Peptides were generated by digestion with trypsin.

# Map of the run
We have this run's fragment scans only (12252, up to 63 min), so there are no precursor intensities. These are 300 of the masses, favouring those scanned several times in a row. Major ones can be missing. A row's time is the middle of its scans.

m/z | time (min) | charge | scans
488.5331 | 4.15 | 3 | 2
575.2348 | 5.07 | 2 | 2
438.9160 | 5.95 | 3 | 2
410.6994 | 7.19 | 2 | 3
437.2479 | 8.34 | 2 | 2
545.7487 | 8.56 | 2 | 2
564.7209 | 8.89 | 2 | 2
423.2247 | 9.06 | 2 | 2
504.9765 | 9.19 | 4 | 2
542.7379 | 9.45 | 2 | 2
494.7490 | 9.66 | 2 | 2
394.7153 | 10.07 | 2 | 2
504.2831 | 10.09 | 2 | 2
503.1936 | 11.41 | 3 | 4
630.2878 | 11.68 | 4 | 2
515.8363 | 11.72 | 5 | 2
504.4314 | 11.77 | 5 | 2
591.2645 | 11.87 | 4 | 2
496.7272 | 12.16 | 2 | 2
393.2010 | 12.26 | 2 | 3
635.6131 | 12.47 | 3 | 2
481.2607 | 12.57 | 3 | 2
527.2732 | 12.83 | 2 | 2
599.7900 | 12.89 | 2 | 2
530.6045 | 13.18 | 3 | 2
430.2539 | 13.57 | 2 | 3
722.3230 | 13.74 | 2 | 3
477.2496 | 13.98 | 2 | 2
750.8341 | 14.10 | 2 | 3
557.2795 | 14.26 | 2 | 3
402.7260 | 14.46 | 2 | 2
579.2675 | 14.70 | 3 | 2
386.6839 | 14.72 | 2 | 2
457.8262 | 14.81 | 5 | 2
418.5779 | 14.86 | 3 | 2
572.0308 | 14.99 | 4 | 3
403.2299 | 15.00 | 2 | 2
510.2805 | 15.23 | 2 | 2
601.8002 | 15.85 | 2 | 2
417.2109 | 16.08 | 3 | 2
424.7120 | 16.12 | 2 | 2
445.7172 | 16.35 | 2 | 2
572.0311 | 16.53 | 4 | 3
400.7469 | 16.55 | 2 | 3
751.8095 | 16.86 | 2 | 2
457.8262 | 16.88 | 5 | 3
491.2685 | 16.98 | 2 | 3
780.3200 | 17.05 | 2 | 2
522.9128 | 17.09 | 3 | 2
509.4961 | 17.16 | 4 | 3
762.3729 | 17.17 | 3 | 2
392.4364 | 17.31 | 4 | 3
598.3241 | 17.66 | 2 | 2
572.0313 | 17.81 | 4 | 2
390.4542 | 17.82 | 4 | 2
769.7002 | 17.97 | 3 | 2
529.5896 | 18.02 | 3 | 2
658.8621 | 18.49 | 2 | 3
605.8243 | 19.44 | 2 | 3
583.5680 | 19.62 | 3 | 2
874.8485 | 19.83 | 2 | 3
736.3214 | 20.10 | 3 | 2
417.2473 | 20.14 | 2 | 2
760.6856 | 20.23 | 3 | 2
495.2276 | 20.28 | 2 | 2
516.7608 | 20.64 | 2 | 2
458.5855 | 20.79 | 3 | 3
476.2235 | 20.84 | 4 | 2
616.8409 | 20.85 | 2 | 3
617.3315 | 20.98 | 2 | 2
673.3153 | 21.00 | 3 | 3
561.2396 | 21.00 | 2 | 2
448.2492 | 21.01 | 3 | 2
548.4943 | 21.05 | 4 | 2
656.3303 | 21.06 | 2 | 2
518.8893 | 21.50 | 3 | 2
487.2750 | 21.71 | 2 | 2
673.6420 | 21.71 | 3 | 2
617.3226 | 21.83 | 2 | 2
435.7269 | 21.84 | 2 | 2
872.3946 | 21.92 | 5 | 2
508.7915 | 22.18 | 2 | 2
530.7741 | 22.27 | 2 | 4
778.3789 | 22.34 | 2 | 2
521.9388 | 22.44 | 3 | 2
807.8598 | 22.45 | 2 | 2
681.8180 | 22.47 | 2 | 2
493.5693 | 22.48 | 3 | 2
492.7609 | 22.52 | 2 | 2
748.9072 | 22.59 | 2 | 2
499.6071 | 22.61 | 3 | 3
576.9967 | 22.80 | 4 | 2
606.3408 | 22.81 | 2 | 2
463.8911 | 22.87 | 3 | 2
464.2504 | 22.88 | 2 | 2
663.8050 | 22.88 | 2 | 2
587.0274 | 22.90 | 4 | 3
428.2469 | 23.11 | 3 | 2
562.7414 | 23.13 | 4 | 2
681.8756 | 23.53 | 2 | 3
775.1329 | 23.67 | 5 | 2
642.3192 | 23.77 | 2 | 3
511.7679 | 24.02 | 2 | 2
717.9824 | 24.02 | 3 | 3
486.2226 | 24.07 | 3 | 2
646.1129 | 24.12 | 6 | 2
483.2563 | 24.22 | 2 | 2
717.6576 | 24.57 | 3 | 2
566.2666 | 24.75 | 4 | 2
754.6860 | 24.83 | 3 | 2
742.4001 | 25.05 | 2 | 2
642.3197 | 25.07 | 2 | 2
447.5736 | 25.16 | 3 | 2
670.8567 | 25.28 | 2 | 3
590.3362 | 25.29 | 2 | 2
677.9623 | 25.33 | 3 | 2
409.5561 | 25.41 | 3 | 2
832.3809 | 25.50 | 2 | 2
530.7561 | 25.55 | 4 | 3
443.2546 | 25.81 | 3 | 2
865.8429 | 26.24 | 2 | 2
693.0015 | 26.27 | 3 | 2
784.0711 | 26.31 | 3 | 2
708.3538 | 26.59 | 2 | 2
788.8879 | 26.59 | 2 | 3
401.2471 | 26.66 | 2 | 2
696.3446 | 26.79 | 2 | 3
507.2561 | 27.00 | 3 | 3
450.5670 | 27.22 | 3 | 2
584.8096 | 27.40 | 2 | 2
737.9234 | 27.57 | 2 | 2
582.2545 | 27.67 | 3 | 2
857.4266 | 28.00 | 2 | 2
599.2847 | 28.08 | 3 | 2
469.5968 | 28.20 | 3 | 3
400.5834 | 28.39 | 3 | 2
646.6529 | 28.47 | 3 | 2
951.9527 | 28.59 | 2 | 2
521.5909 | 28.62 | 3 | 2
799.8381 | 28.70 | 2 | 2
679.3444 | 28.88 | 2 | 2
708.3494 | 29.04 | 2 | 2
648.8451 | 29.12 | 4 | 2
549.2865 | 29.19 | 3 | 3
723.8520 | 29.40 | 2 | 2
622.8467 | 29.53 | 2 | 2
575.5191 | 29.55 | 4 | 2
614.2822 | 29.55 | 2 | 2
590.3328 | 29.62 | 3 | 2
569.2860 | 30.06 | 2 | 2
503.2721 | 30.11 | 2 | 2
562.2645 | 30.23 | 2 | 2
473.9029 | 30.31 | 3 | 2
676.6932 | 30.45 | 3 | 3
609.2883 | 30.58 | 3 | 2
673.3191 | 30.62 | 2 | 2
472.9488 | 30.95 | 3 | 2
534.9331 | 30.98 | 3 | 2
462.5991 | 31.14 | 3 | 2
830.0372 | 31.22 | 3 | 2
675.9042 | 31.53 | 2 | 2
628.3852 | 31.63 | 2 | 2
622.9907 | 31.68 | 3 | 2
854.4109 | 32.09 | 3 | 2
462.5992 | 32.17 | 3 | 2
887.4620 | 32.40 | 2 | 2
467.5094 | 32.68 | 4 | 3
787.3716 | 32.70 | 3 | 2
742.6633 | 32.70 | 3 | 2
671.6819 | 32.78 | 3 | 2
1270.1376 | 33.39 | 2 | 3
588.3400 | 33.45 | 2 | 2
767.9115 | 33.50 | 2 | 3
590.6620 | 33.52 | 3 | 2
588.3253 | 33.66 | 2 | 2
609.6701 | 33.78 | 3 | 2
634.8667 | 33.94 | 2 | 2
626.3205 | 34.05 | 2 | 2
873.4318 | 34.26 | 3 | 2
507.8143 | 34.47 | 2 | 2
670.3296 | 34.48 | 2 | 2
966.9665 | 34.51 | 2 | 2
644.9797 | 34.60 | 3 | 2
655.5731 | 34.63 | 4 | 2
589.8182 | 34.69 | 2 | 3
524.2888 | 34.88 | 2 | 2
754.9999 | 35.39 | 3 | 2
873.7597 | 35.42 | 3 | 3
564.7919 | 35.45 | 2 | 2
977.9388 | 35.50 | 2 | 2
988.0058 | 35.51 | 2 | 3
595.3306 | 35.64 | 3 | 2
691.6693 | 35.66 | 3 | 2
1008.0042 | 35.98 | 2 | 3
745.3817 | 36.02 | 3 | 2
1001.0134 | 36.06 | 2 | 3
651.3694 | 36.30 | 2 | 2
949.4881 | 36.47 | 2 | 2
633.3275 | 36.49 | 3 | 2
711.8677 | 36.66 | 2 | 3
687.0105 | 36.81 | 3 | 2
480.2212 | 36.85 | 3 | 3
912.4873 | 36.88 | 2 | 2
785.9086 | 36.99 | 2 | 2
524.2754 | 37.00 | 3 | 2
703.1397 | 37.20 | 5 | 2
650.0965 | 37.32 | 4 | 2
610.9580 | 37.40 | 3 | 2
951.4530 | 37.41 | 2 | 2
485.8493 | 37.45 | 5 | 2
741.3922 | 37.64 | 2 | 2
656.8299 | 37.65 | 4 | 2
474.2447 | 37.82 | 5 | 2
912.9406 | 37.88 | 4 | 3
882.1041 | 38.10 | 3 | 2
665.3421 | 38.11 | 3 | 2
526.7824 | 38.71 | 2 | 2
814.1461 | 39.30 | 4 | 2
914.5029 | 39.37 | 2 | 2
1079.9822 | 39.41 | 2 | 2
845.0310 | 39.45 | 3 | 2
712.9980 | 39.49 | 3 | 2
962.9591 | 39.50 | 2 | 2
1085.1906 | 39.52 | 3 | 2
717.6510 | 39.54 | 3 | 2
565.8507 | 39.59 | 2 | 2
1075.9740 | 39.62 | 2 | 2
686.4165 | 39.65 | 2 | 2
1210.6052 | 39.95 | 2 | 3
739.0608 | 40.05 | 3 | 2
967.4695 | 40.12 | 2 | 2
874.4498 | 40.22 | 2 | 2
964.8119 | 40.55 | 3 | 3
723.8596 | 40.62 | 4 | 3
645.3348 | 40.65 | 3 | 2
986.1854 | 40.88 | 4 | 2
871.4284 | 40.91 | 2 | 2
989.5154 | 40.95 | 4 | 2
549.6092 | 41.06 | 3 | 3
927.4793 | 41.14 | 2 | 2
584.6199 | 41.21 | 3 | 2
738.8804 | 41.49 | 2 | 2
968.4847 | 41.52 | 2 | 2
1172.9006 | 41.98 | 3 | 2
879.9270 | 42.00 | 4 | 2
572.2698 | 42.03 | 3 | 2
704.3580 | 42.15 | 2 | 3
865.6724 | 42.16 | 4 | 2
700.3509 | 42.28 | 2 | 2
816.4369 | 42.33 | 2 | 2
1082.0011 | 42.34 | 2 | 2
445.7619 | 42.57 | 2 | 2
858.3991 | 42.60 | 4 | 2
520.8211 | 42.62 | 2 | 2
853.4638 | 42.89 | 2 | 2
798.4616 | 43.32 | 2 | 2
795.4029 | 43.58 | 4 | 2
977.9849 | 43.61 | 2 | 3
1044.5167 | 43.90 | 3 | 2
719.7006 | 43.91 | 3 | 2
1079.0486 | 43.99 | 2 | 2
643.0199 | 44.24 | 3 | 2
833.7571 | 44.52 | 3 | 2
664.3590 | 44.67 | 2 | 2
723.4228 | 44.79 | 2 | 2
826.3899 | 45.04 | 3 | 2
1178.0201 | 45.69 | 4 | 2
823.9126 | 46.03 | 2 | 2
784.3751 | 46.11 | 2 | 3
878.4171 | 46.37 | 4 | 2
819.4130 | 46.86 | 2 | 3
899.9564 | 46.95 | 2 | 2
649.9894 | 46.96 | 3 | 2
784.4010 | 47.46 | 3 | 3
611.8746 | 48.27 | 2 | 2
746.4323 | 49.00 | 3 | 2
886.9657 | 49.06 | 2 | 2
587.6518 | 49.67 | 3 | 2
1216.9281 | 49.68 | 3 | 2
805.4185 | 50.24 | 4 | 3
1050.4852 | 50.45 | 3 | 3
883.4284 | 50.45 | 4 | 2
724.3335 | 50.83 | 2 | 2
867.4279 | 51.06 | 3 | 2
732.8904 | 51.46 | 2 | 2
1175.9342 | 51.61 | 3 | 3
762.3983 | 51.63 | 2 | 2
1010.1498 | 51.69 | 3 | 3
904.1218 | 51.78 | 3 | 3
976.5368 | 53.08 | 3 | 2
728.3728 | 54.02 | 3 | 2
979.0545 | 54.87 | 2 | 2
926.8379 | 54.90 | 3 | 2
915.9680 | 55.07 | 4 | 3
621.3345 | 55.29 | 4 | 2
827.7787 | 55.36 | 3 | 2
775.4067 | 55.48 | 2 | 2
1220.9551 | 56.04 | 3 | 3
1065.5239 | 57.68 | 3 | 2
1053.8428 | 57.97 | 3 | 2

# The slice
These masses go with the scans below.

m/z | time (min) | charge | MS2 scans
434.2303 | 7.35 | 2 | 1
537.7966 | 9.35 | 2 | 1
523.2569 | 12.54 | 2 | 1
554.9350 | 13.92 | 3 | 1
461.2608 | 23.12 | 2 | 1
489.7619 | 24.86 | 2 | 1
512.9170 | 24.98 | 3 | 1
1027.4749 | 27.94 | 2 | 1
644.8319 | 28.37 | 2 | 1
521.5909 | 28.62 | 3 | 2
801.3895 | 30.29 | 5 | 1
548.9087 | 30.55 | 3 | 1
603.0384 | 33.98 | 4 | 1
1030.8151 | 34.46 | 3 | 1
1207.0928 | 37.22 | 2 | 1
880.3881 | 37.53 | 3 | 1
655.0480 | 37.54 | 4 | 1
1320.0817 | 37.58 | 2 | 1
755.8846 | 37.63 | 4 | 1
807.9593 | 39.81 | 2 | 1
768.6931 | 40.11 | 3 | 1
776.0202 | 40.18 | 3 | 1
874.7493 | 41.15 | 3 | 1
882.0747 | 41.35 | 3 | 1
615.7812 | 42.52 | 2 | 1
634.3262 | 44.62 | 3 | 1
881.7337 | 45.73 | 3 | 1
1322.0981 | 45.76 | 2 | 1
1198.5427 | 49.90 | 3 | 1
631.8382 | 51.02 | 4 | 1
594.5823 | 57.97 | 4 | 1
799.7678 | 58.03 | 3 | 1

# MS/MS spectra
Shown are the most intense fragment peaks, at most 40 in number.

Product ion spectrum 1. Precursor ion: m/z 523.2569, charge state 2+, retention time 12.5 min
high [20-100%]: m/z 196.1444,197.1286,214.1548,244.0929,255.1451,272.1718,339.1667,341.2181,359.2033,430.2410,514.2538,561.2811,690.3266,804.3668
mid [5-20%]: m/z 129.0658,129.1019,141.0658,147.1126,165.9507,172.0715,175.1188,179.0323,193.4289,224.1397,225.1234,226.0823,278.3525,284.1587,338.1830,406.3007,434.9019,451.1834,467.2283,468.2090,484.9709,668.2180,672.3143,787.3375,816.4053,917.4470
Interpreted peaks: 175.1188 [y1 +R] | 272.1718 [y2 +P] | 359.2033 [y3 +S] | 430.2410 [y4 +A] | 561.2811 [y5 +M] | 690.3266 [y6 +E] | 804.3668 [y7 +N] | 917.4470 [y8 +L] | 255.1451 [y2-NH3] | 672.3143 [y6-H2O] | 787.3375 [y7-NH3] | 224.1397 [b2-H2O] | 225.1234 [b2-NH3] | 338.1830 [b3-H2O] | 339.1667 [b3-NH3] | 467.2283 [b4-H2O] | 468.2090 [b4-NH3] | 214.1548 [a2] | 514.2538 [parent-H2O++] | 226.0823 [NE-H2O internal] | 244.0929 [NE internal]
Interpretation: QLNEMASPR
Confidence: almost certain

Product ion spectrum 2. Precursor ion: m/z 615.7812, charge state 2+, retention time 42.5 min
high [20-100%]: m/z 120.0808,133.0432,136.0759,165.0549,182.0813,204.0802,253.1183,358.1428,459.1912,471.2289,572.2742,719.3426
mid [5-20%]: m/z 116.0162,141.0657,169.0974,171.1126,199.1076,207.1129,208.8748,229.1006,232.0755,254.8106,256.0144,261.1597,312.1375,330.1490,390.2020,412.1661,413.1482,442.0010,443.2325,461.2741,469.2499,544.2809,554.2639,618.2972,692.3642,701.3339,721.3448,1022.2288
Interpreted peaks: 182.0813 [y1 +Y] | 253.1183 [y2 +A] | 413.1482 [y3 +C(+57.02)] | 199.1076 [b2 +TP] | 330.1490 [b3 +M] | 459.1912 [b4 +E] | 572.2742 [b5 +I] | 719.3426 [b6 +F] | 312.1375 [b3-H2O] | 554.2639 [b5-H2O] | 701.3339 [b6-H2O] | 171.1126 [a2] | 544.2809 [a5] | 204.0802 [C(+57.02)A-CO internal] | 229.1006 [PM internal] | 232.0755 [C(+57.02)A internal] | 261.1597 [IF internal] | 358.1428 [PME internal] | 390.2020 [EIF internal] | 471.2289 [PMEI internal] | 618.2972 [PMEIF internal] | 120.0808 [imm F] | 133.0432 [imm C(cam)] | 136.0759 [imm Y]
Interpretation: TPMEIFVC(+57.02)AY
Confidence: almost certain

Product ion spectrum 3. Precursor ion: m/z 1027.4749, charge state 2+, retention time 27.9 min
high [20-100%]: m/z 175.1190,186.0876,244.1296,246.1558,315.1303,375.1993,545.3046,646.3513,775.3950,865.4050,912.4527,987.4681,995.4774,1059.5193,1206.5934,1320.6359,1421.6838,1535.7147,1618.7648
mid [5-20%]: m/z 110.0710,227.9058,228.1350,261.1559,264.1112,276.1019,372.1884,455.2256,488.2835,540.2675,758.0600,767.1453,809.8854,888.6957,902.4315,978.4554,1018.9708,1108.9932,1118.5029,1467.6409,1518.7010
Interpreted peaks: 175.1190 [y1 +R] | 246.1558 [y2 +A] | 375.1993 [y3 +E] | 488.2835 [y4 +L] | 545.3046 [y5 +G] | 646.3513 [y6 +T] | 775.3950 [y7 +E] | 912.4527 [y8 +H] | 1059.5193 [y9 +F] | 1206.5934 [y10 +F] | 1320.6359 [y11 +N] | 1421.6838 [y12 +T] | 1535.7147 [y13 +N] | 244.1296 [b3 +SGV] | 372.1884 [b4 +Q] | 1518.7010 [y13-NH3] | 1618.7648 [y14-CH4SO] | 455.2256 [b5-CH4SO] | 995.4774 [parent-CH4SO++] | 228.1350 [VQ internal] | 276.1019 [QM(+15.99) internal] | 110.0710 [imm H]
Interpretation: SGVQM(+15.99)NTNFFHETGLEAR
Confidence: almost certain
Likely also present: GQELC(+57.02)ADYSENTFTEYK (2+), giving 186.0876 [b2] | 315.1303 [b3] | 540.2675 [y4] | 902.4315 [y7] | 1118.5029 [y9]

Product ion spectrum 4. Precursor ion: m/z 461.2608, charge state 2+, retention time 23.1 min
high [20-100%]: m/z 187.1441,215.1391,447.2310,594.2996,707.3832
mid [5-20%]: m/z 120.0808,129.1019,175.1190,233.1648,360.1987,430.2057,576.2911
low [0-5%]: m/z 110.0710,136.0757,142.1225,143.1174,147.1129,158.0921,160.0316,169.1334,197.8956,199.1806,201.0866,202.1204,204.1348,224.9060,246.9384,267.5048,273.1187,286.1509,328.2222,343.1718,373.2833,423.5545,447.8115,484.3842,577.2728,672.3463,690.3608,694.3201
Interpreted peaks: 175.1190 [y1 +R] | 360.1987 [y3 +GQ] | 447.2310 [y4 +S] | 594.2996 [y5 +F] | 707.3832 [y6 +L] | 215.1391 [b2 +TL] | 328.2222 [b3 +L] | 158.0921 [y1-NH3] | 286.1509 [y2-NH3] | 343.1718 [y3-NH3] | 430.2057 [y4-NH3] | 576.2911 [y5-H2O] | 577.2728 [y5-NH3] | 690.3608 [y6-NH3] | 187.1441 [a2] | 273.1187 [SGQ internal] | 120.0808 [imm F]
Interpretation: TLLFSGQR
Confidence: almost certain

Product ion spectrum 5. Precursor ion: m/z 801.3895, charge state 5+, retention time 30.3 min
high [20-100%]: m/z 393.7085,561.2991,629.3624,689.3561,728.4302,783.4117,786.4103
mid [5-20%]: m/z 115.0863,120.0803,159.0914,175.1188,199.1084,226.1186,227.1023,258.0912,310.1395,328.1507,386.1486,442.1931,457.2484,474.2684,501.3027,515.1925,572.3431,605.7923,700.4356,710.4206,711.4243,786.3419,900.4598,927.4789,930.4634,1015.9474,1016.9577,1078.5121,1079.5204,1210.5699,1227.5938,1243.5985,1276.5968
Interpreted peaks: 175.1188 [y1 +R] | 474.2684 [y4 +GLE] | 561.2991 [y5 +S] | 689.3561 [y6 +Q] | 786.4103 [y7 +P] | 393.7085 [y7++] | 900.4598 [y8 +N] | 1227.5938 [y11 +PET] | 501.3027 [b5] | 572.3431 [b6 +A] | 629.3624 [b7 +G] | 728.4302 [b8 +V] | 1276.5968 [b35+++] | 1210.5699 [y11-NH3] | 605.7923 [y11-NH3++] | 1079.5204 [y19-NH3++] | 1243.5985 [y22-NH3++] | 710.4206 [b8-H2O] | 700.4356 [a8] | 199.1084 [TP internal] | 226.1186 [PQ internal] | 227.1023 [EP internal] | 258.0912 [PC(+57.02) internal] | 310.1395 [TPE-H2O internal] | 328.1507 [TPE internal] | 386.1486 [PC(+57.02)Q internal] | 442.1931 [PETN internal] | 515.1925 [PC(+57.02)QE internal] | 120.0803 [imm F] | 159.0914 [imm W] | 711.4243 [b8-H2O M+1]
Interpretation: KATTVAGVPC(+57.02)QEWAAQEPHQHSIFTPETNPQSGLER with an M+1 precursor
Confidence: more likely than not
Runners-up: KATTVAGVPC(+57.02)Q(+0.98)EWAAQEPHQHSIFTPETNPQSGLER, less likely

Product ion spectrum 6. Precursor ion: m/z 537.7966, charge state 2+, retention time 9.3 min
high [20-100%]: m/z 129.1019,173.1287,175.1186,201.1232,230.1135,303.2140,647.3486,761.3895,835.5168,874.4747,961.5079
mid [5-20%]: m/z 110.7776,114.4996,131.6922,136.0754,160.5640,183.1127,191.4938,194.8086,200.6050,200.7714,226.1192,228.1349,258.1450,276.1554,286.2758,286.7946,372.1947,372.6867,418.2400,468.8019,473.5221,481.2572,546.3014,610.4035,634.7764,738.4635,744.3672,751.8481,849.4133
Interpreted peaks: 175.1186 [y1 +R] | 303.2140 [y2 +K] | 418.2400 [y3 +N(+0.98)] | 546.3014 [y4 +Q] | 647.3486 [y5 +T] | 761.3895 [y6 +N] | 874.4747 [y7 +I] | 961.5079 [y8 +S] | 481.2572 [y8++] | 201.1232 [b2 +LS] | 744.3672 [y6-NH3] | 372.1947 [y6-H2O++] | 372.6867 [y6-NH3++] | 183.1127 [b2-H2O] | 173.1287 [a2] | 228.1349 [IN internal] | 230.1135 [TQ internal]
Interpretation: LSINTQN(+0.98)KR
Confidence: almost certain

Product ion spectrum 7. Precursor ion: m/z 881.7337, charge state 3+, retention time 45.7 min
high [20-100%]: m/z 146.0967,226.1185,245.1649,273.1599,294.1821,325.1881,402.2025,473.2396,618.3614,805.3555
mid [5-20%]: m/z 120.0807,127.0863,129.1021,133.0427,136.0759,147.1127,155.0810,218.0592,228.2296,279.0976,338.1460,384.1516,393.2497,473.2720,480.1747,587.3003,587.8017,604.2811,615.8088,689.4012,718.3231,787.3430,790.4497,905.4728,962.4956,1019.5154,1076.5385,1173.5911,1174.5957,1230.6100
Interpreted peaks: 147.1127 [y1 +K] | 294.1821 [y2 +F] | 393.2497 [y3 +V] | 618.3614 [y5 +PQ] | 689.4012 [y6 +A] | 790.4497 [y7 +T] | 905.4728 [y8 +D] | 962.4956 [y9 +G] | 1019.5154 [y10 +G] | 1076.5385 [y11 +G] | 1173.5911 [y12 +P] | 587.3003 [y12++] | 1230.6100 [y13 +G] | 615.8088 [y13++] | 273.1599 [b2 +(+26.02)-VF] | 402.2025 [b3 +E] | 473.2396 [b4 +A] | 604.2811 [b5 +M] | 718.3231 [b6 +N] | 805.3555 [b7 +S] | 129.1021 [y1-H2O] | 787.3430 [b7-H2O] | 245.1649 [a2] | 127.0863 [GP-CO internal] | 155.0810 [GP internal] | 218.0592 [GC(+57.02) internal] | 226.1185 [PQ internal] | 279.0976 [YD internal] | 325.1881 [PQV internal] | 384.1516 [PGGGD internal] | 480.1747 [NSYD internal] | 120.0807 [imm F] | 133.0427 [imm C(cam)] | 136.0759 [imm Y] | 587.8017 [y12++ M+1] | 1174.5957 [y12 M+1]
Interpretation: (+26.02)-VFEAMNSYDLGC(+57.02)GPGGGDTAPQVFK
Confidence: highly likely

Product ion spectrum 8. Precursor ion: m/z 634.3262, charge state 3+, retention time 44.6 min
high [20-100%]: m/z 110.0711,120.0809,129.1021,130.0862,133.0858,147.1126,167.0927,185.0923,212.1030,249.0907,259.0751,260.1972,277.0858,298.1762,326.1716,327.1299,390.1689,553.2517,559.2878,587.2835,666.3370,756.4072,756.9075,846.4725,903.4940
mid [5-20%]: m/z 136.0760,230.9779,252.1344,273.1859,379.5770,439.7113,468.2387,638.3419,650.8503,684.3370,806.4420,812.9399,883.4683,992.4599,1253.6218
Interpreted peaks: 147.1126 [y1 +K] | 260.1972 [y2 +L] | 806.4420 [y6] | 903.4940 [y7 +P] | 650.8503 [y10++ +FHI] | 756.4072 [y12++ +PN] | 812.9399 [y13++ +L] | 277.0858 [b2 +M(+15.99)E] | 390.1689 [b3 +L] | 129.1021 [y1-H2O] | 130.0862 [y1-NH3] | 259.0751 [b2-H2O] | 326.1716 [b3-CH4SO] | 684.3370 [b6-CH4SO] | 249.0907 [a2] | 212.1030 [PN internal] | 110.0711 [imm H] | 120.0809 [imm F] | 756.9075 [y12++ M+1]
Interpretation: M(+15.99)ELPNFHIPD(+57.02)NLFLK
Confidence: more likely than not
Runners-up: M(+15.99)ELPNFH(+57.02)IPDNLFLK, less likely

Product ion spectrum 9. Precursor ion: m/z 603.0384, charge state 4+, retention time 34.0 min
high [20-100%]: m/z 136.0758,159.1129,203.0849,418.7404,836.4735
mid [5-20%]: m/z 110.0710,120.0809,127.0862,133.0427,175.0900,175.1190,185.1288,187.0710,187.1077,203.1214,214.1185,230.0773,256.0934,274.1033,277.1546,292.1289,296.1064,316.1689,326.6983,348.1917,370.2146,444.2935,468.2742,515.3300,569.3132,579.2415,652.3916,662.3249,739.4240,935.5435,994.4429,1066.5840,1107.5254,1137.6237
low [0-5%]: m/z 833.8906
Interpreted peaks: 175.1190 [y1 +R] | 444.2935 [y4 +VVA] | 515.3300 [y5 +A] | 652.3916 [y6 +H] | 326.6983 [y6++] | 739.4240 [y7 +S] | 370.2146 [y7++] | 836.4735 [y8 +P] | 418.7404 [y8++] | 935.5435 [y9 +V] | 468.2742 [y9++] | 1066.5840 [y10 +M] | 1137.6237 [y11 +A] | 569.3132 [y11++] | 187.1077 [b2 +SV] | 579.2415 [b5 +DNY] | 159.1129 [a2] | 175.0900 [AM-CO internal] | 185.1288 [LA internal] | 203.0849 [AM internal] | 230.0773 [DN internal] | 277.1546 [YL internal] | 292.1289 [YQ internal] | 316.1689 [LAM internal] | 348.1917 [YLA internal] | 110.0710 [imm H] | 133.0427 [imm C(cam)] | 136.0758 [imm Y]
Interpretation: SVDNYQEC(+57.02)YLAMVPSHAVVAR
Confidence: almost certain

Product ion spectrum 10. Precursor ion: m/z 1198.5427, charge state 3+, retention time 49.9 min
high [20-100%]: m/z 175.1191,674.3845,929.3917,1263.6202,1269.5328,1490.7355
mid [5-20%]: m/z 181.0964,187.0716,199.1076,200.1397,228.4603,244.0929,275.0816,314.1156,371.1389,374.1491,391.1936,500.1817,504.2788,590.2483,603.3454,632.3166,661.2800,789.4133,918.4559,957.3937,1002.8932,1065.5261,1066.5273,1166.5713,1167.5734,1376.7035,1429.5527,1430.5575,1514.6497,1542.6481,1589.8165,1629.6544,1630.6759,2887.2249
Interpreted peaks: 175.1191 [y1 +R] | 391.1936 [y3 +TD] | 504.2788 [y4 +L] | 603.3454 [y5 +V] | 674.3845 [y6 +A] | 789.4133 [y7 +D] | 918.4559 [y8 +E] | 1065.5261 [y9 +F] | 1166.5713 [y10 +T] | 1263.6202 [y11 +P] | 632.3166 [y11++] | 1376.7035 [y12 +L] | 1490.7355 [y13 +N] | 1589.8165 [y14 +V] | 314.1156 [b3 +C(+39.99)LG] | 371.1389 [b4 +G] | 500.1817 [b5 +E] | 929.3917 [b8 +WSR] | 1269.5328 [b11 +PQD] | 1429.5527 [b12 +C(+57.02)] | 1542.6481 [b13 +I] | 1002.8932 [b17++] | 1514.6497 [a13] | 181.0964 [PT-H2O internal] | 187.0716 [GE internal] | 199.1076 [PT internal] | 244.0929 [QD internal] | 275.0816 [NC(+57.02) internal] | 374.1491 [NC(+57.02)V internal] | 590.2483 [PTFED internal] | 661.2800 [PTFEDA internal] | 1066.5273 [y9 M+1] | 1167.5734 [y10 M+1] | 1430.5575 [b12 M+1]
Interpretation: C(+39.99)LGGEWSRPQDC(+57.02)ISTNC(+57.02)VNLPTFEDAVLTDR
Confidence: more likely than not

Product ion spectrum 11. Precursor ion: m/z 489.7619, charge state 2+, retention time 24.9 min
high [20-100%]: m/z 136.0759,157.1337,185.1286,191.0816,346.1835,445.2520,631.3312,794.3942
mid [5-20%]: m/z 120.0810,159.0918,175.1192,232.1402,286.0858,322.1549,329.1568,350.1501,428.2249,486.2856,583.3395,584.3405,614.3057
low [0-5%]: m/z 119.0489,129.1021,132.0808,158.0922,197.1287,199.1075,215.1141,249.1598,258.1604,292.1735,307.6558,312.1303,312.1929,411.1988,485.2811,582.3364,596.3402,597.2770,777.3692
Interpreted peaks: 175.1192 [y1 +R] | 232.1402 [y2 +G] | 346.1835 [y3 +N] | 445.2520 [y4 +V] | 631.3312 [y5 +W] | 794.3942 [y6 +Y] | 185.1286 [b2 +AL] | 158.0922 [y1-NH3] | 215.1141 [y2-NH3] | 329.1568 [y3-NH3] | 428.2249 [y4-NH3] | 614.3057 [y5-NH3] | 307.6558 [y5-NH3++] | 777.3692 [y6-NH3] | 157.1337 [a2] | 322.1549 [YW-CO internal] | 350.1501 [YW internal] | 136.0759 [imm Y] | 159.0918 [imm W]
Interpretation: ALYWVNGR
Confidence: almost certain

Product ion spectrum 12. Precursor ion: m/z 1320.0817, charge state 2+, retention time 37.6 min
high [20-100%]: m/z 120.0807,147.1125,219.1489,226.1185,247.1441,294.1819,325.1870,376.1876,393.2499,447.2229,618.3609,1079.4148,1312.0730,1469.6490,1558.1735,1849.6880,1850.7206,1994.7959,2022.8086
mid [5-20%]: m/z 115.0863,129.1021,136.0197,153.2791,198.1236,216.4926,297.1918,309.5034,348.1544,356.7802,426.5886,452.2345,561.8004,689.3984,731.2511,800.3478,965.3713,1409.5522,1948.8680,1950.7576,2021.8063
Interpreted peaks: 147.1125 [y1 +K] | 294.1819 [y2 +F] | 393.2499 [y3 +V] | 618.3609 [y5 +PQ] | 689.3984 [y6 +A] | 247.1441 [b2 +VF] | 376.1876 [b3 +E] | 447.2229 [b4 +A] | 1079.4148 [b9] | 1409.5522 [b12 +LGC(+57.02)] | 1950.7576 [b19] | 2021.8063 [b20 +A] | 129.1021 [y1-H2O] | 219.1489 [a2] | 198.1236 [PQ-CO internal] | 226.1185 [PQ internal] | 325.1870 [PQV internal] | 348.1544 [FEA internal] | 120.0807 [imm F] | 2022.8086 [b20 M+1]
Interpretation: VFEAMNSYDLGC(+57.02)GPGGGDTAPQVFK, carrying a sodium ion in place of a proton (+21.982 Da) at an undetermined site
Confidence: about even

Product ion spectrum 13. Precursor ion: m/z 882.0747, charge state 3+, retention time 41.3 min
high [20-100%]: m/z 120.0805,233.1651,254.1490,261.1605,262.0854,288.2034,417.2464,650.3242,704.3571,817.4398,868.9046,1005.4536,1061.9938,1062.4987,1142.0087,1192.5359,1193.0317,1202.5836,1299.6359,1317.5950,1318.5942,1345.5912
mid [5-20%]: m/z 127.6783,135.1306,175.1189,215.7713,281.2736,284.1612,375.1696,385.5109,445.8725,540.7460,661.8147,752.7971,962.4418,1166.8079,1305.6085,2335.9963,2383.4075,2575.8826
Interpreted peaks: 175.1189 [y1 +R] | 288.2034 [y2 +L] | 417.2464 [y3 +E] | 704.3571 [y6 +ATD] | 817.4398 [y7 +I] | 1202.5836 [y10 +PQC(+57.02)] | 1299.6359 [y11 +P] | 650.3242 [y11++] | 1005.4536 [y17++] | 1061.9938 [y18++ +I] | 1142.0087 [y19++ +C(+57.02)] | 1192.5359 [y20++ +T] | 261.1605 [b2 +FI] | 1345.5912 [b11] | 233.1651 [a2] | 1317.5950 [a11] | 262.0854 [TC(+57.02) internal] | 375.1696 [ITC(+57.02) internal] | 120.0805 [imm F] | 1062.4987 [y18++ M+1] | 1193.0317 [y20++ M+1]
Interpretation: FITC(+57.02)ISGEWTQPPQC(+57.02)IATDELR with a sodium ion in place of a proton (+21.982 Da) (unlocalised)
Confidence: highly likely

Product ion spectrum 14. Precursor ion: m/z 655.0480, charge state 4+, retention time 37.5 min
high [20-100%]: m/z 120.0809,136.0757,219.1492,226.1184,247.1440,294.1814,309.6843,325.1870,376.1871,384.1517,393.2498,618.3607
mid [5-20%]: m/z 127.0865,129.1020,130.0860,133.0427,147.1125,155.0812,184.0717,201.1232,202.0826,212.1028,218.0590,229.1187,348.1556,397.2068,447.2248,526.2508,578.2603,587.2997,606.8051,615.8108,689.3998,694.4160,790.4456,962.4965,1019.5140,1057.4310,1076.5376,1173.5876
Compared with scan 7, this peptide measures about 26.02 Da lighter. The peaks in common include scan 7's y6, y7, y9, y10, y11, y12, y12++ and y13++. Moved by the same mass: that scan's b2 to 247.1440, b3 to 376.1871, b4 to 447.2248, b5 to 578.2603.
Interpreted peaks: 147.1125 [y1 +K] | 294.1814 [y2 +F] | 393.2498 [y3 +V] | 618.3607 [y5 +PQ] | 309.6843 [y5++] | 689.3998 [y6 +A] | 790.4456 [y7 +T] | 962.4965 [y9 +GD] | 1019.5140 [y10 +G] | 1076.5376 [y11 +G] | 1173.5876 [y12 +P] | 587.2997 [y12++] | 615.8108 [y13++ +G] | 247.1440 [b2 +VF] | 376.1871 [b3 +E] | 447.2248 [b4 +A] | 578.2603 [b5 +M] | 1057.4310 [b9] | 129.1020 [y1-H2O] | 130.0860 [y1-NH3] | 606.8051 [y13-H2O++] | 219.1492 [a2] | 127.0865 [GP-CO internal] | 155.0812 [GP internal] | 184.0717 [NS-H2O internal] | 201.1232 [DL-CO internal] | 202.0826 [NS internal] | 212.1028 [GPG internal] | 218.0590 [GC(+57.02) internal] | 226.1184 [PQ internal] | 229.1187 [DL internal] | 325.1870 [PQV internal] | 348.1556 [FEA internal] | 384.1517 [PGGGD internal] | 120.0809 [imm F] | 133.0427 [imm C(cam)] | 136.0757 [imm Y]
Interpretation: VFEAMNSYDLGC(+57.02)GPGGGDTAPQVFK
Confidence: almost certain

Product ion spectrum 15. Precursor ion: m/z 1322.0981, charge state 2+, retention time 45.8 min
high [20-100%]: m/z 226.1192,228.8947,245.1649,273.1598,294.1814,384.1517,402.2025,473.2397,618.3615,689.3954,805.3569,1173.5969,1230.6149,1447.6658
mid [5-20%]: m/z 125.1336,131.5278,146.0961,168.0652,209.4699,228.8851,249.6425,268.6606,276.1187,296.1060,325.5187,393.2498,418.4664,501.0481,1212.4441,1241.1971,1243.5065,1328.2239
Interpreted peaks: 294.1814 [y2 +FK] | 393.2498 [y3 +V] | 618.3615 [y5 +PQ] | 689.3954 [y6 +A] | 1173.5969 [y12] | 1230.6149 [y13 +G] | 1447.6658 [y15 +GC(+57.02)] | 273.1598 [b2 +(+26.02)-VF] | 402.2025 [b3 +E] | 473.2397 [b4 +A] | 805.3569 [b7 +MNS] | 245.1649 [a2] | 226.1192 [PQ internal] | 384.1517 [PGGGD internal]
Interpretation: (+26.02)-VFEAMNSYDLGC(+57.02)GPGGGDTAPQVFK
Confidence: about even

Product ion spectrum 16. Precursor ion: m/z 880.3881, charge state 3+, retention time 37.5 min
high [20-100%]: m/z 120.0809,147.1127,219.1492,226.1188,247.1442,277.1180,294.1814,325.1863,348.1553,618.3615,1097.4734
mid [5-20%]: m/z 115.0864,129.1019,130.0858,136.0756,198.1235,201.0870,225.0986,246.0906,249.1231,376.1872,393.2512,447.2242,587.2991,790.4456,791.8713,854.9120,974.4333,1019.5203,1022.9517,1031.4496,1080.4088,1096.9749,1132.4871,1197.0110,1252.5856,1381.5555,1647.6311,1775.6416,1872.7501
Interpreted peaks: none made
Interpretation: unassigned

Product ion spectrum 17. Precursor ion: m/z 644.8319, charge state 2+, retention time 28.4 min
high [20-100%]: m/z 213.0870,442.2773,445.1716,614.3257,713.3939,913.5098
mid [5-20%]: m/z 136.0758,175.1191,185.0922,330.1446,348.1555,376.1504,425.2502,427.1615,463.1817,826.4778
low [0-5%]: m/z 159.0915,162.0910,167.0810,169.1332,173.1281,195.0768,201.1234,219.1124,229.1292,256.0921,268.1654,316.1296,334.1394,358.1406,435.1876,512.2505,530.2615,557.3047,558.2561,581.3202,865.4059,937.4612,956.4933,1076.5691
Interpreted peaks: 175.1191 [y1 +R] | 442.2773 [y4 +PVA] | 557.3047 [y5 +D] | 614.3257 [y6 +G] | 713.3939 [y7 +V] | 826.4778 [y8 +L] | 913.5098 [y9 +S] | 1076.5691 [y10 +Y] | 213.0870 [b2 +(+26.02)-EG] | 376.1504 [b3 +Y] | 463.1817 [b4 +S] | 229.1292 [y2-NH3] | 425.2502 [y4-NH3] | 195.0768 [b2-H2O] | 358.1406 [b3-H2O] | 445.1716 [b4-H2O] | 558.2561 [b5-H2O] | 185.0922 [a2] | 348.1555 [a3] | 435.1876 [a4] | 173.1281 [SL-CO internal] | 201.1234 [SL internal] | 268.1654 [PVA internal] | 136.0758 [imm Y]
Interpretation: (+26.02)-EGYSLVGDPVAR
Confidence: highly likely

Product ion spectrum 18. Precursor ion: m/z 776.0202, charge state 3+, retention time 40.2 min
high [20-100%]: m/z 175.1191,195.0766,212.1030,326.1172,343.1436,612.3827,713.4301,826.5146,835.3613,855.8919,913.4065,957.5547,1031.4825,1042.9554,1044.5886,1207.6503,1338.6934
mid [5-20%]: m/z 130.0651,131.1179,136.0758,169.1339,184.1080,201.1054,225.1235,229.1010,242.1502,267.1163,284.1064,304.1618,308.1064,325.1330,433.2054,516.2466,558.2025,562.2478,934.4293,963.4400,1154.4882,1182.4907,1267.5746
Interpreted peaks: 175.1191 [y1 +R] | 304.1618 [y2 +E] | 433.2054 [y3 +E] | 562.2478 [y4 +E] | 835.3613 [y6 +C(+57.02)I] | 934.4293 [y7 +V] | 1031.4825 [y8 +P] | 516.2466 [y8++] | 855.8919 [y14++] | 913.4065 [y15++ +D] | 1042.9554 [y17++ +C(+57.02)V] | 242.1502 [b2 +IQ] | 1182.4907 [b10] | 225.1235 [b2-NH3] | 1154.4882 [a10]
Interpretation: IQC(+57.02)VDGEWTALPVC(+57.02)IEEER + a sodium ion in place of a proton (+21.982 Da) (site open)
Confidence: highly likely

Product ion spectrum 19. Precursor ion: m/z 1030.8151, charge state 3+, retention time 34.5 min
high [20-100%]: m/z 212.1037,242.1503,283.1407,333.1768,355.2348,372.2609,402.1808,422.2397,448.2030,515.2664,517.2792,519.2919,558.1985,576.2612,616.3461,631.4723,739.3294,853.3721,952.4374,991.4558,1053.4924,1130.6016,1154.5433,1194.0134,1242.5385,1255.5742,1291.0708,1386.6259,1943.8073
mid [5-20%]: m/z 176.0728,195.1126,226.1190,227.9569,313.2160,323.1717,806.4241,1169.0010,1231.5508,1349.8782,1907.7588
Interpreted peaks: 333.1768 [y3 +GEK] | 448.2030 [y4 +D] | 576.2612 [y5 +Q] | 739.3294 [y6 +Y] | 853.3721 [y7 +N] | 952.4374 [y8 +V] | 1053.4924 [y9 +T] | 1154.5433 [y10 +T] | 1255.5742 [y11 +T] | 242.1503 [b2 +IQ] | 355.2348 [b3 +L] | 515.2664 [b4 +C(+57.02)] | 806.4241 [b7 +PPP] | 1130.6016 [b10 +PQV] | 195.1126 [PP internal] | 212.1037 [PN internal] | 226.1190 [PQ internal] | 283.1407 [PNA internal] | 323.1717 [PPQ internal] | 402.1808 [QLC(+57.02) internal] | 422.2397 [PPQV internal] | 517.2792 [PPPPQ internal] | 519.2919 [PPPQV internal] | 558.1985 [PNAC(+57.02)D internal] | 616.3461 [PPPPQV internal]
Interpretation: IQLC(+57.02)PPPPQVPNAC(+57.02)DM(+15.99)TTTVNYQDGEK with an M+1 precursor
Confidence: more likely than not
Runners-up: IQLC(+57.02)PPPPQVP(+15.99)NAC(+57.02)DMTTTVNYQDGEK with an M+1 precursor, less likely

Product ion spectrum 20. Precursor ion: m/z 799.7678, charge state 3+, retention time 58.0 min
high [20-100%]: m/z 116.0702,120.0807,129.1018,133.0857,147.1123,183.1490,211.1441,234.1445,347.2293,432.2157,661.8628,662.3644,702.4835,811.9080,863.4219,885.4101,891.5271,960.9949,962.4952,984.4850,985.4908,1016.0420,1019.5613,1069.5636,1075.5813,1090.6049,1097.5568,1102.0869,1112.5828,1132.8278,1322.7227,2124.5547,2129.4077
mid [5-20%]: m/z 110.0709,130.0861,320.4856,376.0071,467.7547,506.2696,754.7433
Interpreted peaks: 147.1123 [y1 +K] | 234.1445 [y2 +S] | 347.2293 [y3 +L] | 1112.5828 [y10] | 1322.7227 [y12 +PL] | 661.8628 [y12++] | 506.2696 [b5] | 863.4219 [b8 +LED] | 432.2157 [b8++] | 962.4952 [b9 +V] | 1075.5813 [b10 +L] | 811.9080 [b15++] | 129.1018 [y1-H2O] | 130.0861 [y1-NH3] | 183.1490 [LP-CO internal] | 211.1441 [LP internal] | 110.0709 [imm H] | 662.3644 [y12++ M+1]
Interpretation: VPTAHLEDVLPLAEDITTILSK with a sodium ion in place of a proton (+21.982 Da) (unlocalised)
Confidence: about even

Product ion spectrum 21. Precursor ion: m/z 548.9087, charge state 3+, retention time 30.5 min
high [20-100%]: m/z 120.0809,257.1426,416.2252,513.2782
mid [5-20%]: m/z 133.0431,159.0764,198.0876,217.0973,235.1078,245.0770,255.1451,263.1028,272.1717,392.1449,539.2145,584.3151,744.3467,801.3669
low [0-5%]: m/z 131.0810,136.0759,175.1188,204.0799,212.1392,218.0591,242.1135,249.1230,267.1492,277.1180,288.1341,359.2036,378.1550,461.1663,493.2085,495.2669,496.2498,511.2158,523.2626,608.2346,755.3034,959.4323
Interpreted peaks: 175.1188 [y1 +R] | 272.1717 [y2 +P] | 359.2036 [y3 +S] | 416.2252 [y4 +G] | 513.2782 [y5 +P] | 257.1426 [y5++] | 584.3151 [y6 +A] | 744.3467 [y7 +C(+57.02)] | 801.3669 [y8 +G] | 959.4323 [y10 +SA] | 263.1028 [b2 +FD] | 392.1449 [b3 +E] | 539.2145 [b4 +F] | 255.1451 [y2-NH3] | 495.2669 [y5-H2O] | 496.2498 [y5-NH3] | 755.3034 [b6-H2O] | 235.1078 [a2] | 511.2158 [a4] | 131.0810 [SA-CO internal] | 159.0764 [SA internal] | 218.0591 [GC(+57.02) internal] | 242.1135 [PGS internal] | 245.0770 [DE internal] | 249.1230 [EF-CO internal] | 277.1180 [EF internal] | 120.0809 [imm F] | 133.0431 [imm C(cam)]
Interpretation: FDEFFSAGC(+57.02)APGSPR
Confidence: almost certain

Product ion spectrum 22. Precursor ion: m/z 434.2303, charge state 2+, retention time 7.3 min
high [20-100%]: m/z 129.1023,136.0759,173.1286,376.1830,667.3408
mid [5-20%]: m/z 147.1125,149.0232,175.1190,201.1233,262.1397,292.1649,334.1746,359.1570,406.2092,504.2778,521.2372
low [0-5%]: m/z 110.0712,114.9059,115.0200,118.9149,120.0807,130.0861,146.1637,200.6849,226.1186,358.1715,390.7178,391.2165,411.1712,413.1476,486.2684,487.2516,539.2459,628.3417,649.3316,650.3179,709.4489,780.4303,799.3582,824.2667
Interpreted peaks: 147.1125 [y1 +K] | 262.1397 [y2 +D] | 376.1830 [y3 +N] | 504.2778 [y4 +K] | 667.3408 [y5 +Y] | 334.1746 [y5++] | 780.4303 [y6 +L] | 390.7178 [y6++] | 201.1233 [b2 +SL] | 129.1023 [y1-H2O] | 130.0861 [y1-NH3] | 358.1715 [y3-H2O] | 359.1570 [y3-NH3] | 486.2684 [y4-H2O] | 487.2516 [y4-NH3] | 649.3316 [y5-H2O] | 650.3179 [y5-NH3] | 173.1286 [a2] | 292.1649 [YK internal] | 406.2092 [YKN internal] | 521.2372 [YKND internal] | 136.0759 [imm Y]
Interpretation: SLYKNDK
Confidence: almost certain

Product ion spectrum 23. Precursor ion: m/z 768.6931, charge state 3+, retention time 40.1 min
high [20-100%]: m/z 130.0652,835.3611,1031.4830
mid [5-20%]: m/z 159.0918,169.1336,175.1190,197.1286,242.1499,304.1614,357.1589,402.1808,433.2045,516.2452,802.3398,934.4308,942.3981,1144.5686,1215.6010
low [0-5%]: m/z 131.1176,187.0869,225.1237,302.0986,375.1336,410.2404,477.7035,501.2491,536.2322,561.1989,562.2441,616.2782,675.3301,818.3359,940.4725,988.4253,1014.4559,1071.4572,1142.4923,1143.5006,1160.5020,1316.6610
Compared with scan 18, this peptide measures about 21.98 Da lighter. Shared peaks include that scan's y1, y2, y3, y4, y6, y7, y8 and y8++. Moved by the same mass: that scan's b10 to 1160.5020.
Interpreted peaks: 175.1190 [y1 +R] | 304.1614 [y2 +E] | 433.2045 [y3 +E] | 562.2441 [y4 +E] | 675.3301 [y5 +I] | 835.3611 [y6 +C(+57.02)] | 934.4308 [y7 +V] | 1031.4830 [y8 +P] | 516.2452 [y8++] | 1144.5686 [y9 +L] | 1215.6010 [y10 +A] | 1316.6610 [y11 +T] | 242.1499 [b2 +IQ] | 402.1808 [b3 +C(+57.02)] | 501.2491 [b4 +V] | 616.2782 [b5 +D] | 802.3398 [b7 +GE] | 988.4253 [b8 +W] | 1160.5020 [b10 +TA] | 818.3359 [y6-NH3] | 1014.4559 [y8-NH3] | 225.1237 [b2-NH3] | 1071.4572 [b9-H2O] | 1142.4923 [b10-H2O] | 169.1336 [PV-CO internal] | 197.1286 [PV internal] | 302.0986 [DGE internal] | 357.1589 [PVC(+57.02) internal] | 375.1336 [C(+57.02)VD internal] | 159.0918 [imm W] | 1143.5006 [b10-H2O M+1]
Interpretation: IQC(+57.02)VDGEWTALPVC(+57.02)IEEER
Confidence: almost certain

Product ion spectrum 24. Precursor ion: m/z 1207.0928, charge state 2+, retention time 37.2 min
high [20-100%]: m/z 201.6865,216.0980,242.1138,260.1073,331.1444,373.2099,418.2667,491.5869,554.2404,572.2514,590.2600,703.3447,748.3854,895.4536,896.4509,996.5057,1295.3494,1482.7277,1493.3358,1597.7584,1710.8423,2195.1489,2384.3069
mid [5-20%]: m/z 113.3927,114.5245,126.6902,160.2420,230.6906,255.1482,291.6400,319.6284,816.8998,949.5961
Interpreted peaks: 418.2667 [y4] | 748.3854 [y7 +NSE] | 895.4536 [y8 +F] | 996.5057 [y9 +T] | 1482.7277 [y14] | 1597.7584 [y15 +N(+0.98)] | 1710.8423 [y16 +I] | 331.1444 [b3 +AMQ] | 590.2600 [b6 +STA] | 703.3447 [b7 +L] | 572.2514 [b6-H2O] | 216.0980 [QS internal] | 260.1073 [MQ internal] | 373.2099 [STAL internal] | 896.4509 [y8 M+1]
Interpretation: AMQSTALIN(+0.98)GMAQVTFNSETAVK
Confidence: highly likely

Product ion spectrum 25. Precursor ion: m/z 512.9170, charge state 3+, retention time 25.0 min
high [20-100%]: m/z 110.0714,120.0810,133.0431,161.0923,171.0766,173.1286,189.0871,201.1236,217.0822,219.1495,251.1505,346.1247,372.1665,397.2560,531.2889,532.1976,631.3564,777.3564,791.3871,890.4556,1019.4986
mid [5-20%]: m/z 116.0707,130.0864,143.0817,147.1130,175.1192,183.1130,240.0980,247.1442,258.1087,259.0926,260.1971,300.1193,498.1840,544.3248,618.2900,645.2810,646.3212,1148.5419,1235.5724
Interpreted peaks: 147.1130 [y1 +K] | 260.1971 [y2 +L] | 397.2560 [y3 +H] | 544.3248 [y4 +F] | 631.3564 [y5 +S] | 791.3871 [y6 +C(+57.02)] | 890.4556 [y7 +V] | 1019.4986 [y8 +E] | 1148.5419 [y9 +E] | 1235.5724 [y10 +S] | 618.2900 [y10++] | 201.1236 [b2 +IS] | 130.0864 [y1-NH3] | 183.1130 [b2-H2O] | 173.1286 [a2] | 161.0923 [ST-CO internal] | 171.0766 [ST-H2O internal] | 189.0871 [ST internal] | 217.0822 [SE internal] | 251.1505 [HL internal] | 259.0926 [EE internal] | 346.1247 [SEE internal] | 372.1665 [SFH internal] | 532.1976 [C(+57.02)SFH internal] | 110.0714 [imm H] | 120.0810 [imm F] | 133.0431 [imm C(cam)]
Interpretation: ISTSEEVC(+57.02)SFHLK
Confidence: almost certain

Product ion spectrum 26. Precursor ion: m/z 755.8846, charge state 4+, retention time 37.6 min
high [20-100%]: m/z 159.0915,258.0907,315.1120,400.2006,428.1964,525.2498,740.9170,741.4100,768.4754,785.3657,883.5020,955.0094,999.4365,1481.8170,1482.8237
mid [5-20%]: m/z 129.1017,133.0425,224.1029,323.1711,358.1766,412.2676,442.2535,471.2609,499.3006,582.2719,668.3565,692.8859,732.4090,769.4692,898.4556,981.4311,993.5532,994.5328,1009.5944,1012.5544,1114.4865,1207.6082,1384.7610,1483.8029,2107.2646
Interpreted peaks: 412.2676 [y3 +HKK] | 499.3006 [y4 +S] | 768.4754 [y7 +GVI] | 883.5020 [y8 +N(+0.98)] | 442.2535 [y8++] | 1384.7610 [y12] | 692.8859 [y12++] | 1481.8170 [y13 +P] | 741.4100 [y13++] | 955.0094 [y17++] | 999.4365 [b9] | 129.1017 [y1-H2O] | 993.5532 [y9-H2O] | 994.5328 [y9-NH3] | 732.4090 [y13-H2O++] | 981.4311 [b9-H2O] | 258.0907 [PC(+57.02) internal] | 315.1120 [PC(+57.02)G internal] | 323.1711 [PPQ internal] | 358.1766 [PPY internal] | 428.1964 [GLPC(+57.02) internal] | 471.2609 [LPPY internal] | 525.2498 [PC(+57.02)GLP internal] | 582.2719 [PPQC(+57.02)V internal] | 133.0425 [imm C(cam)] | 159.0915 [imm W] | 1482.8237 [y13 M+1]
Interpretation: WSSPPQC(+57.02)VGLPC(+57.02)GLPPYIQN(+0.98)GVISHKK
Confidence: highly likely

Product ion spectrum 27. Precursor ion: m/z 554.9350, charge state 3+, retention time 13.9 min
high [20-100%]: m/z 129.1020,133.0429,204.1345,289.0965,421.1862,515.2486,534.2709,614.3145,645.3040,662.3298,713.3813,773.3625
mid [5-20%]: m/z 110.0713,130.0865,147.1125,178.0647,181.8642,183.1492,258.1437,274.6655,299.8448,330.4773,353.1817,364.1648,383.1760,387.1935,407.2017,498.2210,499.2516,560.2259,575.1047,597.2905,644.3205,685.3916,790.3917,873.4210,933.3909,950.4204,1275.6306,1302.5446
Interpreted peaks: 147.1125 [y1 +K] | 204.1345 [y2 +G] | 364.1648 [y3 +C(+57.02)] | 421.1862 [y4 +G] | 534.2709 [y5 +L] | 662.3298 [y6 +Q] | 790.3917 [y7 +Q] | 950.4204 [y8 +C(+57.02)] | 258.1437 [b2 +KE] | 387.1935 [b3 +E] | 515.2486 [b4 +Q] | 614.3145 [b5 +V] | 713.3813 [b6 +V] | 873.4210 [b7 +C(+57.02)] | 129.1020 [y1-H2O] | 130.0865 [y1-NH3] | 645.3040 [y6-NH3] | 773.3625 [y7-NH3] | 933.3909 [y8-NH3] | 498.2210 [b4-NH3] | 597.2905 [b5-NH3] | 685.3916 [a6] | 289.0965 [C(+57.02)Q internal] | 133.0429 [imm C(cam)]
Interpretation: KEEQVVC(+57.02)QQLGC(+57.02)GK
Confidence: almost certain

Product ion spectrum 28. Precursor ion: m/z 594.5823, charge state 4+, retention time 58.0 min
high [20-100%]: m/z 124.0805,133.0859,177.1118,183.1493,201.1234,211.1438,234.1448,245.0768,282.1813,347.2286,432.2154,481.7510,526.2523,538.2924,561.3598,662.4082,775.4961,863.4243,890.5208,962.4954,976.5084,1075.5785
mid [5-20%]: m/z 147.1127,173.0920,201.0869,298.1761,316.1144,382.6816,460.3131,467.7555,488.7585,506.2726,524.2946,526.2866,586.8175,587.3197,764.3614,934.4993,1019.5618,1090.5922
Interpreted peaks: 147.1127 [y1 +K] | 234.1448 [y2 +S] | 347.2286 [y3 +L] | 460.3131 [y4 +I] | 561.3598 [y5 +T] | 662.4082 [y6 +T] | 775.4961 [y7 +I] | 890.5208 [y8 +D] | 1019.5618 [y9 +E] | 1090.5922 [y10 +A] | 298.1761 [b3 +VPT] | 506.2726 [b5 +AH] | 863.4243 [b8 +LED] | 432.2154 [b8++] | 962.4954 [b9 +V] | 481.7510 [b9++] | 1075.5785 [b10 +L] | 538.2924 [b10++] | 586.8175 [b11++ +P] | 934.4993 [a9] | 173.0920 [TA internal] | 183.1493 [LP-CO internal] | 201.0869 [AE internal] | 201.1234 [LS internal] | 211.1438 [LP internal] | 245.0768 [ED internal] | 282.1813 [PLA internal] | 316.1144 [AED internal] | 526.2523 [PLAED internal] | 587.3197 [b11++ M+1]
Interpretation: VPTAHLEDVLPLAEDITTILSK
Confidence: almost certain

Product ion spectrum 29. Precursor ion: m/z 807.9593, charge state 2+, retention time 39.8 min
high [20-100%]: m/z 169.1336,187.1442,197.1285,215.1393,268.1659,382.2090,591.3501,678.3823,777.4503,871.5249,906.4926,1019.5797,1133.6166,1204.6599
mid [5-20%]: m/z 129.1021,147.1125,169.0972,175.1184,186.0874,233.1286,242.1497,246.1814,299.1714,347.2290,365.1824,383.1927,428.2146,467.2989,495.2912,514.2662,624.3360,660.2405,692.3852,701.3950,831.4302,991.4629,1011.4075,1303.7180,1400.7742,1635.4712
Interpreted peaks: 147.1125 [y1 +K] | 246.1814 [y2 +V] | 347.2290 [y3 +T] | 591.3501 [y5 +PF] | 678.3823 [y6 +S] | 777.4503 [y7 +V] | 906.4926 [y8 +E] | 1019.5797 [y9 +I] | 1133.6166 [y10 +N] | 1204.6599 [y11 +A] | 1303.7180 [y12 +V] | 1400.7742 [y13 +P] | 215.1393 [b2 +TI] | 129.1021 [y1-H2O] | 197.1285 [b2-H2O] | 187.1442 [a2] | 186.0874 [AN internal] | 268.1659 [PVA internal] | 299.1714 [ANI internal] | 382.2090 [PVAN internal] | 428.2146 [ANIE internal] | 495.2912 [PVANI internal] | 624.3360 [PVANIE internal]
Interpretation: TIPVANIEVSPFTVK
Confidence: almost certain

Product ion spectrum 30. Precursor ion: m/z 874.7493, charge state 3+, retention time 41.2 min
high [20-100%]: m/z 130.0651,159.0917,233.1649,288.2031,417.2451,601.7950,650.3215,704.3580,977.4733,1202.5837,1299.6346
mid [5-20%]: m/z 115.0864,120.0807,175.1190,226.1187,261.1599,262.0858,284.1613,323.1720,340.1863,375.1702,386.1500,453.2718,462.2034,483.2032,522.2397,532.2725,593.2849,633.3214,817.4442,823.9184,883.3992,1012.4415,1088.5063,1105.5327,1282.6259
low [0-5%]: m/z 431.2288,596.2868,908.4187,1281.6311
Against scan 13, this peptide measures about 21.98 Da lighter. Recurring here: scan 13's y1, y2, y3, y6, y7, y10, y11 and y11++.
Interpreted peaks: 175.1190 [y1 +R] | 288.2031 [y2 +L] | 417.2451 [y3 +E] | 532.2725 [y4 +D] | 633.3214 [y5 +T] | 704.3580 [y6 +A] | 817.4442 [y7 +I] | 977.4733 [y8 +C(+57.02)] | 1105.5327 [y9 +Q] | 1202.5837 [y10 +P] | 601.7950 [y10++] | 1299.6346 [y11 +P] | 650.3215 [y11++] | 261.1599 [b2 +FI] | 522.2397 [b4 +TC(+57.02)] | 908.4187 [b8] | 1088.5063 [y9-NH3] | 593.2849 [y10-NH3++] | 1281.6311 [y11-H2O] | 233.1649 [a2] | 226.1187 [QP internal] | 262.0858 [TC(+57.02) internal] | 323.1720 [QPP internal] | 375.1702 [ITC(+57.02) internal] | 386.1500 [PQC(+57.02) internal] | 462.2034 [TC(+57.02)IS internal] | 483.2032 [PPQC(+57.02) internal] | 596.2868 [PPQC(+57.02)I internal] | 120.0807 [imm F] | 159.0917 [imm W] | 1282.6259 [y11-H2O M+1]
Interpretation: FITC(+57.02)ISGEWTQPPQC(+57.02)IATDELR
Confidence: almost certain

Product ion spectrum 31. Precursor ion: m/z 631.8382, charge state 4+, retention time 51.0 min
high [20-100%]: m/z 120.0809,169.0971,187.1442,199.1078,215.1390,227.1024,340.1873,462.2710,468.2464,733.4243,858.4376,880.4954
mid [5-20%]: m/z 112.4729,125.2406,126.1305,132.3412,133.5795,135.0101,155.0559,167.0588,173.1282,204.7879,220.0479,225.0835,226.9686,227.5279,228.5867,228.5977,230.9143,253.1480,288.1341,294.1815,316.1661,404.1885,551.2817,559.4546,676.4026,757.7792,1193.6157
Interpreted peaks: 294.1815 [y2 +FK] | 462.2710 [y4 +PA] | 676.4026 [y6 +TI] | 733.4243 [y7 +G] | 880.4954 [y8 +F] | 215.1390 [b2 +TL] | 1193.6157 [y11-NH3] | 858.4376 [b8-H2O] | 187.1442 [a2] | 169.0971 [PA internal] | 199.1078 [PE-CO internal] | 227.1024 [PE internal] | 316.1661 [PAF internal] | 340.1873 [PEI internal] | 468.2464 [PEIQ internal] | 120.0809 [imm F]
Interpretation: TLVEQGFTVPEIQTTFGTIPAFK
Confidence: highly likely

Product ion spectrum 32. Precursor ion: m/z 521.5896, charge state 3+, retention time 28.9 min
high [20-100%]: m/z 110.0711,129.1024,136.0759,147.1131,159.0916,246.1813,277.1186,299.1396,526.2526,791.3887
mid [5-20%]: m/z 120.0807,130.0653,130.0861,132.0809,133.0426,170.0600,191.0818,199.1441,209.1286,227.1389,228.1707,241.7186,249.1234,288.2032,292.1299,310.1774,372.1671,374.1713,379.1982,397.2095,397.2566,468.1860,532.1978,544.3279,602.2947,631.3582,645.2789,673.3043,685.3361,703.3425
Relative to scan 25, the neutral mass is about 26.02 Da heavier. Recurring here: scan 25's y1, y3, y4, y5 and y6. Moved by the same mass: scan 25's b2 to 227.1389.
Interpreted peaks: 147.1131 [y1 +K] | 397.2566 [y3 +HL] | 544.3279 [y4 +F] | 631.3582 [y5 +S] | 791.3887 [y6 +C(+57.02)] | 227.1389 [b2 +(+26.02)-IS] | 673.3043 [b6] | 129.1024 [y1-H2O] | 130.0861 [y1-NH3] | 209.1286 [b2-H2O] | 310.1774 [b3-H2O] | 397.2095 [b4-H2O] | 526.2526 [b5-H2O] | 199.1441 [a2] | 372.1671 [SFH internal] | 532.1978 [C(+57.02)SFH internal] | 110.0711 [imm H] | 120.0807 [imm F] | 133.0426 [imm C(cam)]
Interpretation: (+26.02)-ISTSEEVC(+57.02)SFHLK
Confidence: highly likely

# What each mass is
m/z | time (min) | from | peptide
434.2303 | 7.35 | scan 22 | SLYKNDK
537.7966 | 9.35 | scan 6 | LSINTQN(+0.98)KR
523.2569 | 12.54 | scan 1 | QLNEMASPR
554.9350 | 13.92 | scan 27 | KEEQVVC(+57.02)QQLGC(+57.02)GK
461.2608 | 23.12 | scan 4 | TLLFSGQR
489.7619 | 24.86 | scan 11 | ALYWVNGR
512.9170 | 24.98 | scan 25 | ISTSEEVC(+57.02)SFHLK
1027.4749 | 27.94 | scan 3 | SGVQM(+15.99)NTNFFHETGLEAR
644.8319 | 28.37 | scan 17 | (+26.02)-EGYSLVGDPVAR
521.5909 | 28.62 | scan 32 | (+26.02)-ISTSEEVC(+57.02)SFHLK
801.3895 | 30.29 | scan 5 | KATTVAGVPC(+57.02)QEWAAQEPHQHSIFTPETNPQSGLER with an M+1 precursor (uncertain)
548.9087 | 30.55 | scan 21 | FDEFFSAGC(+57.02)APGSPR
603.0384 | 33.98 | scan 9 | SVDNYQEC(+57.02)YLAMVPSHAVVAR
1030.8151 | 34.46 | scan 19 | IQLC(+57.02)PPPPQVPNAC(+57.02)DM(+15.99)TTTVNYQDGEK with an M+1 precursor (uncertain)
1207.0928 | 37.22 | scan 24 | AMQSTALIN(+0.98)GMAQVTFNSETAVK
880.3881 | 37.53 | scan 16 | no label
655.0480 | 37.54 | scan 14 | VFEAMNSYDLGC(+57.02)GPGGGDTAPQVFK
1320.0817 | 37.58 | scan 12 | VFEAMNSYDLGC(+57.02)GPGGGDTAPQVFK + a sodium ion in place of a proton (+21.982 Da) (site open) (only a guess)
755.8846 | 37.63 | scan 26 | WSSPPQC(+57.02)VGLPC(+57.02)GLPPYIQN(+0.98)GVISHKK
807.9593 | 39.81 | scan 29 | TIPVANIEVSPFTVK
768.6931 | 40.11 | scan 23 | IQC(+57.02)VDGEWTALPVC(+57.02)IEEER
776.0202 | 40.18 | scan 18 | IQC(+57.02)VDGEWTALPVC(+57.02)IEEER + a sodium ion in place of a proton (+21.982 Da) (site open)
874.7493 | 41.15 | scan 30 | FITC(+57.02)ISGEWTQPPQC(+57.02)IATDELR
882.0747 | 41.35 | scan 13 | FITC(+57.02)ISGEWTQPPQC(+57.02)IATDELR with a sodium ion in place of a proton (+21.982 Da) (unlocalised)
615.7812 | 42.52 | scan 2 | TPMEIFVC(+57.02)AY
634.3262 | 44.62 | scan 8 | M(+15.99)ELPNFHIPD(+57.02)NLFLK (uncertain)
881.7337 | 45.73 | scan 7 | (+26.02)-VFEAMNSYDLGC(+57.02)GPGGGDTAPQVFK
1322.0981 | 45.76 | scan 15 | (+26.02)-VFEAMNSYDLGC(+57.02)GPGGGDTAPQVFK (only a guess)
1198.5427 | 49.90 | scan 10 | C(+39.99)LGGEWSRPQDC(+57.02)ISTNC(+57.02)VNLPTFEDAVLTDR (uncertain)
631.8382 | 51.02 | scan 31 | TLVEQGFTVPEIQTTFGTIPAFK
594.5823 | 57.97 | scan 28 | VPTAHLEDVLPLAEDITTILSK
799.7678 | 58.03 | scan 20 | VPTAHLEDVLPLAEDITTILSK + a sodium ion in place of a proton (+21.982 Da) (site open) (only a guess)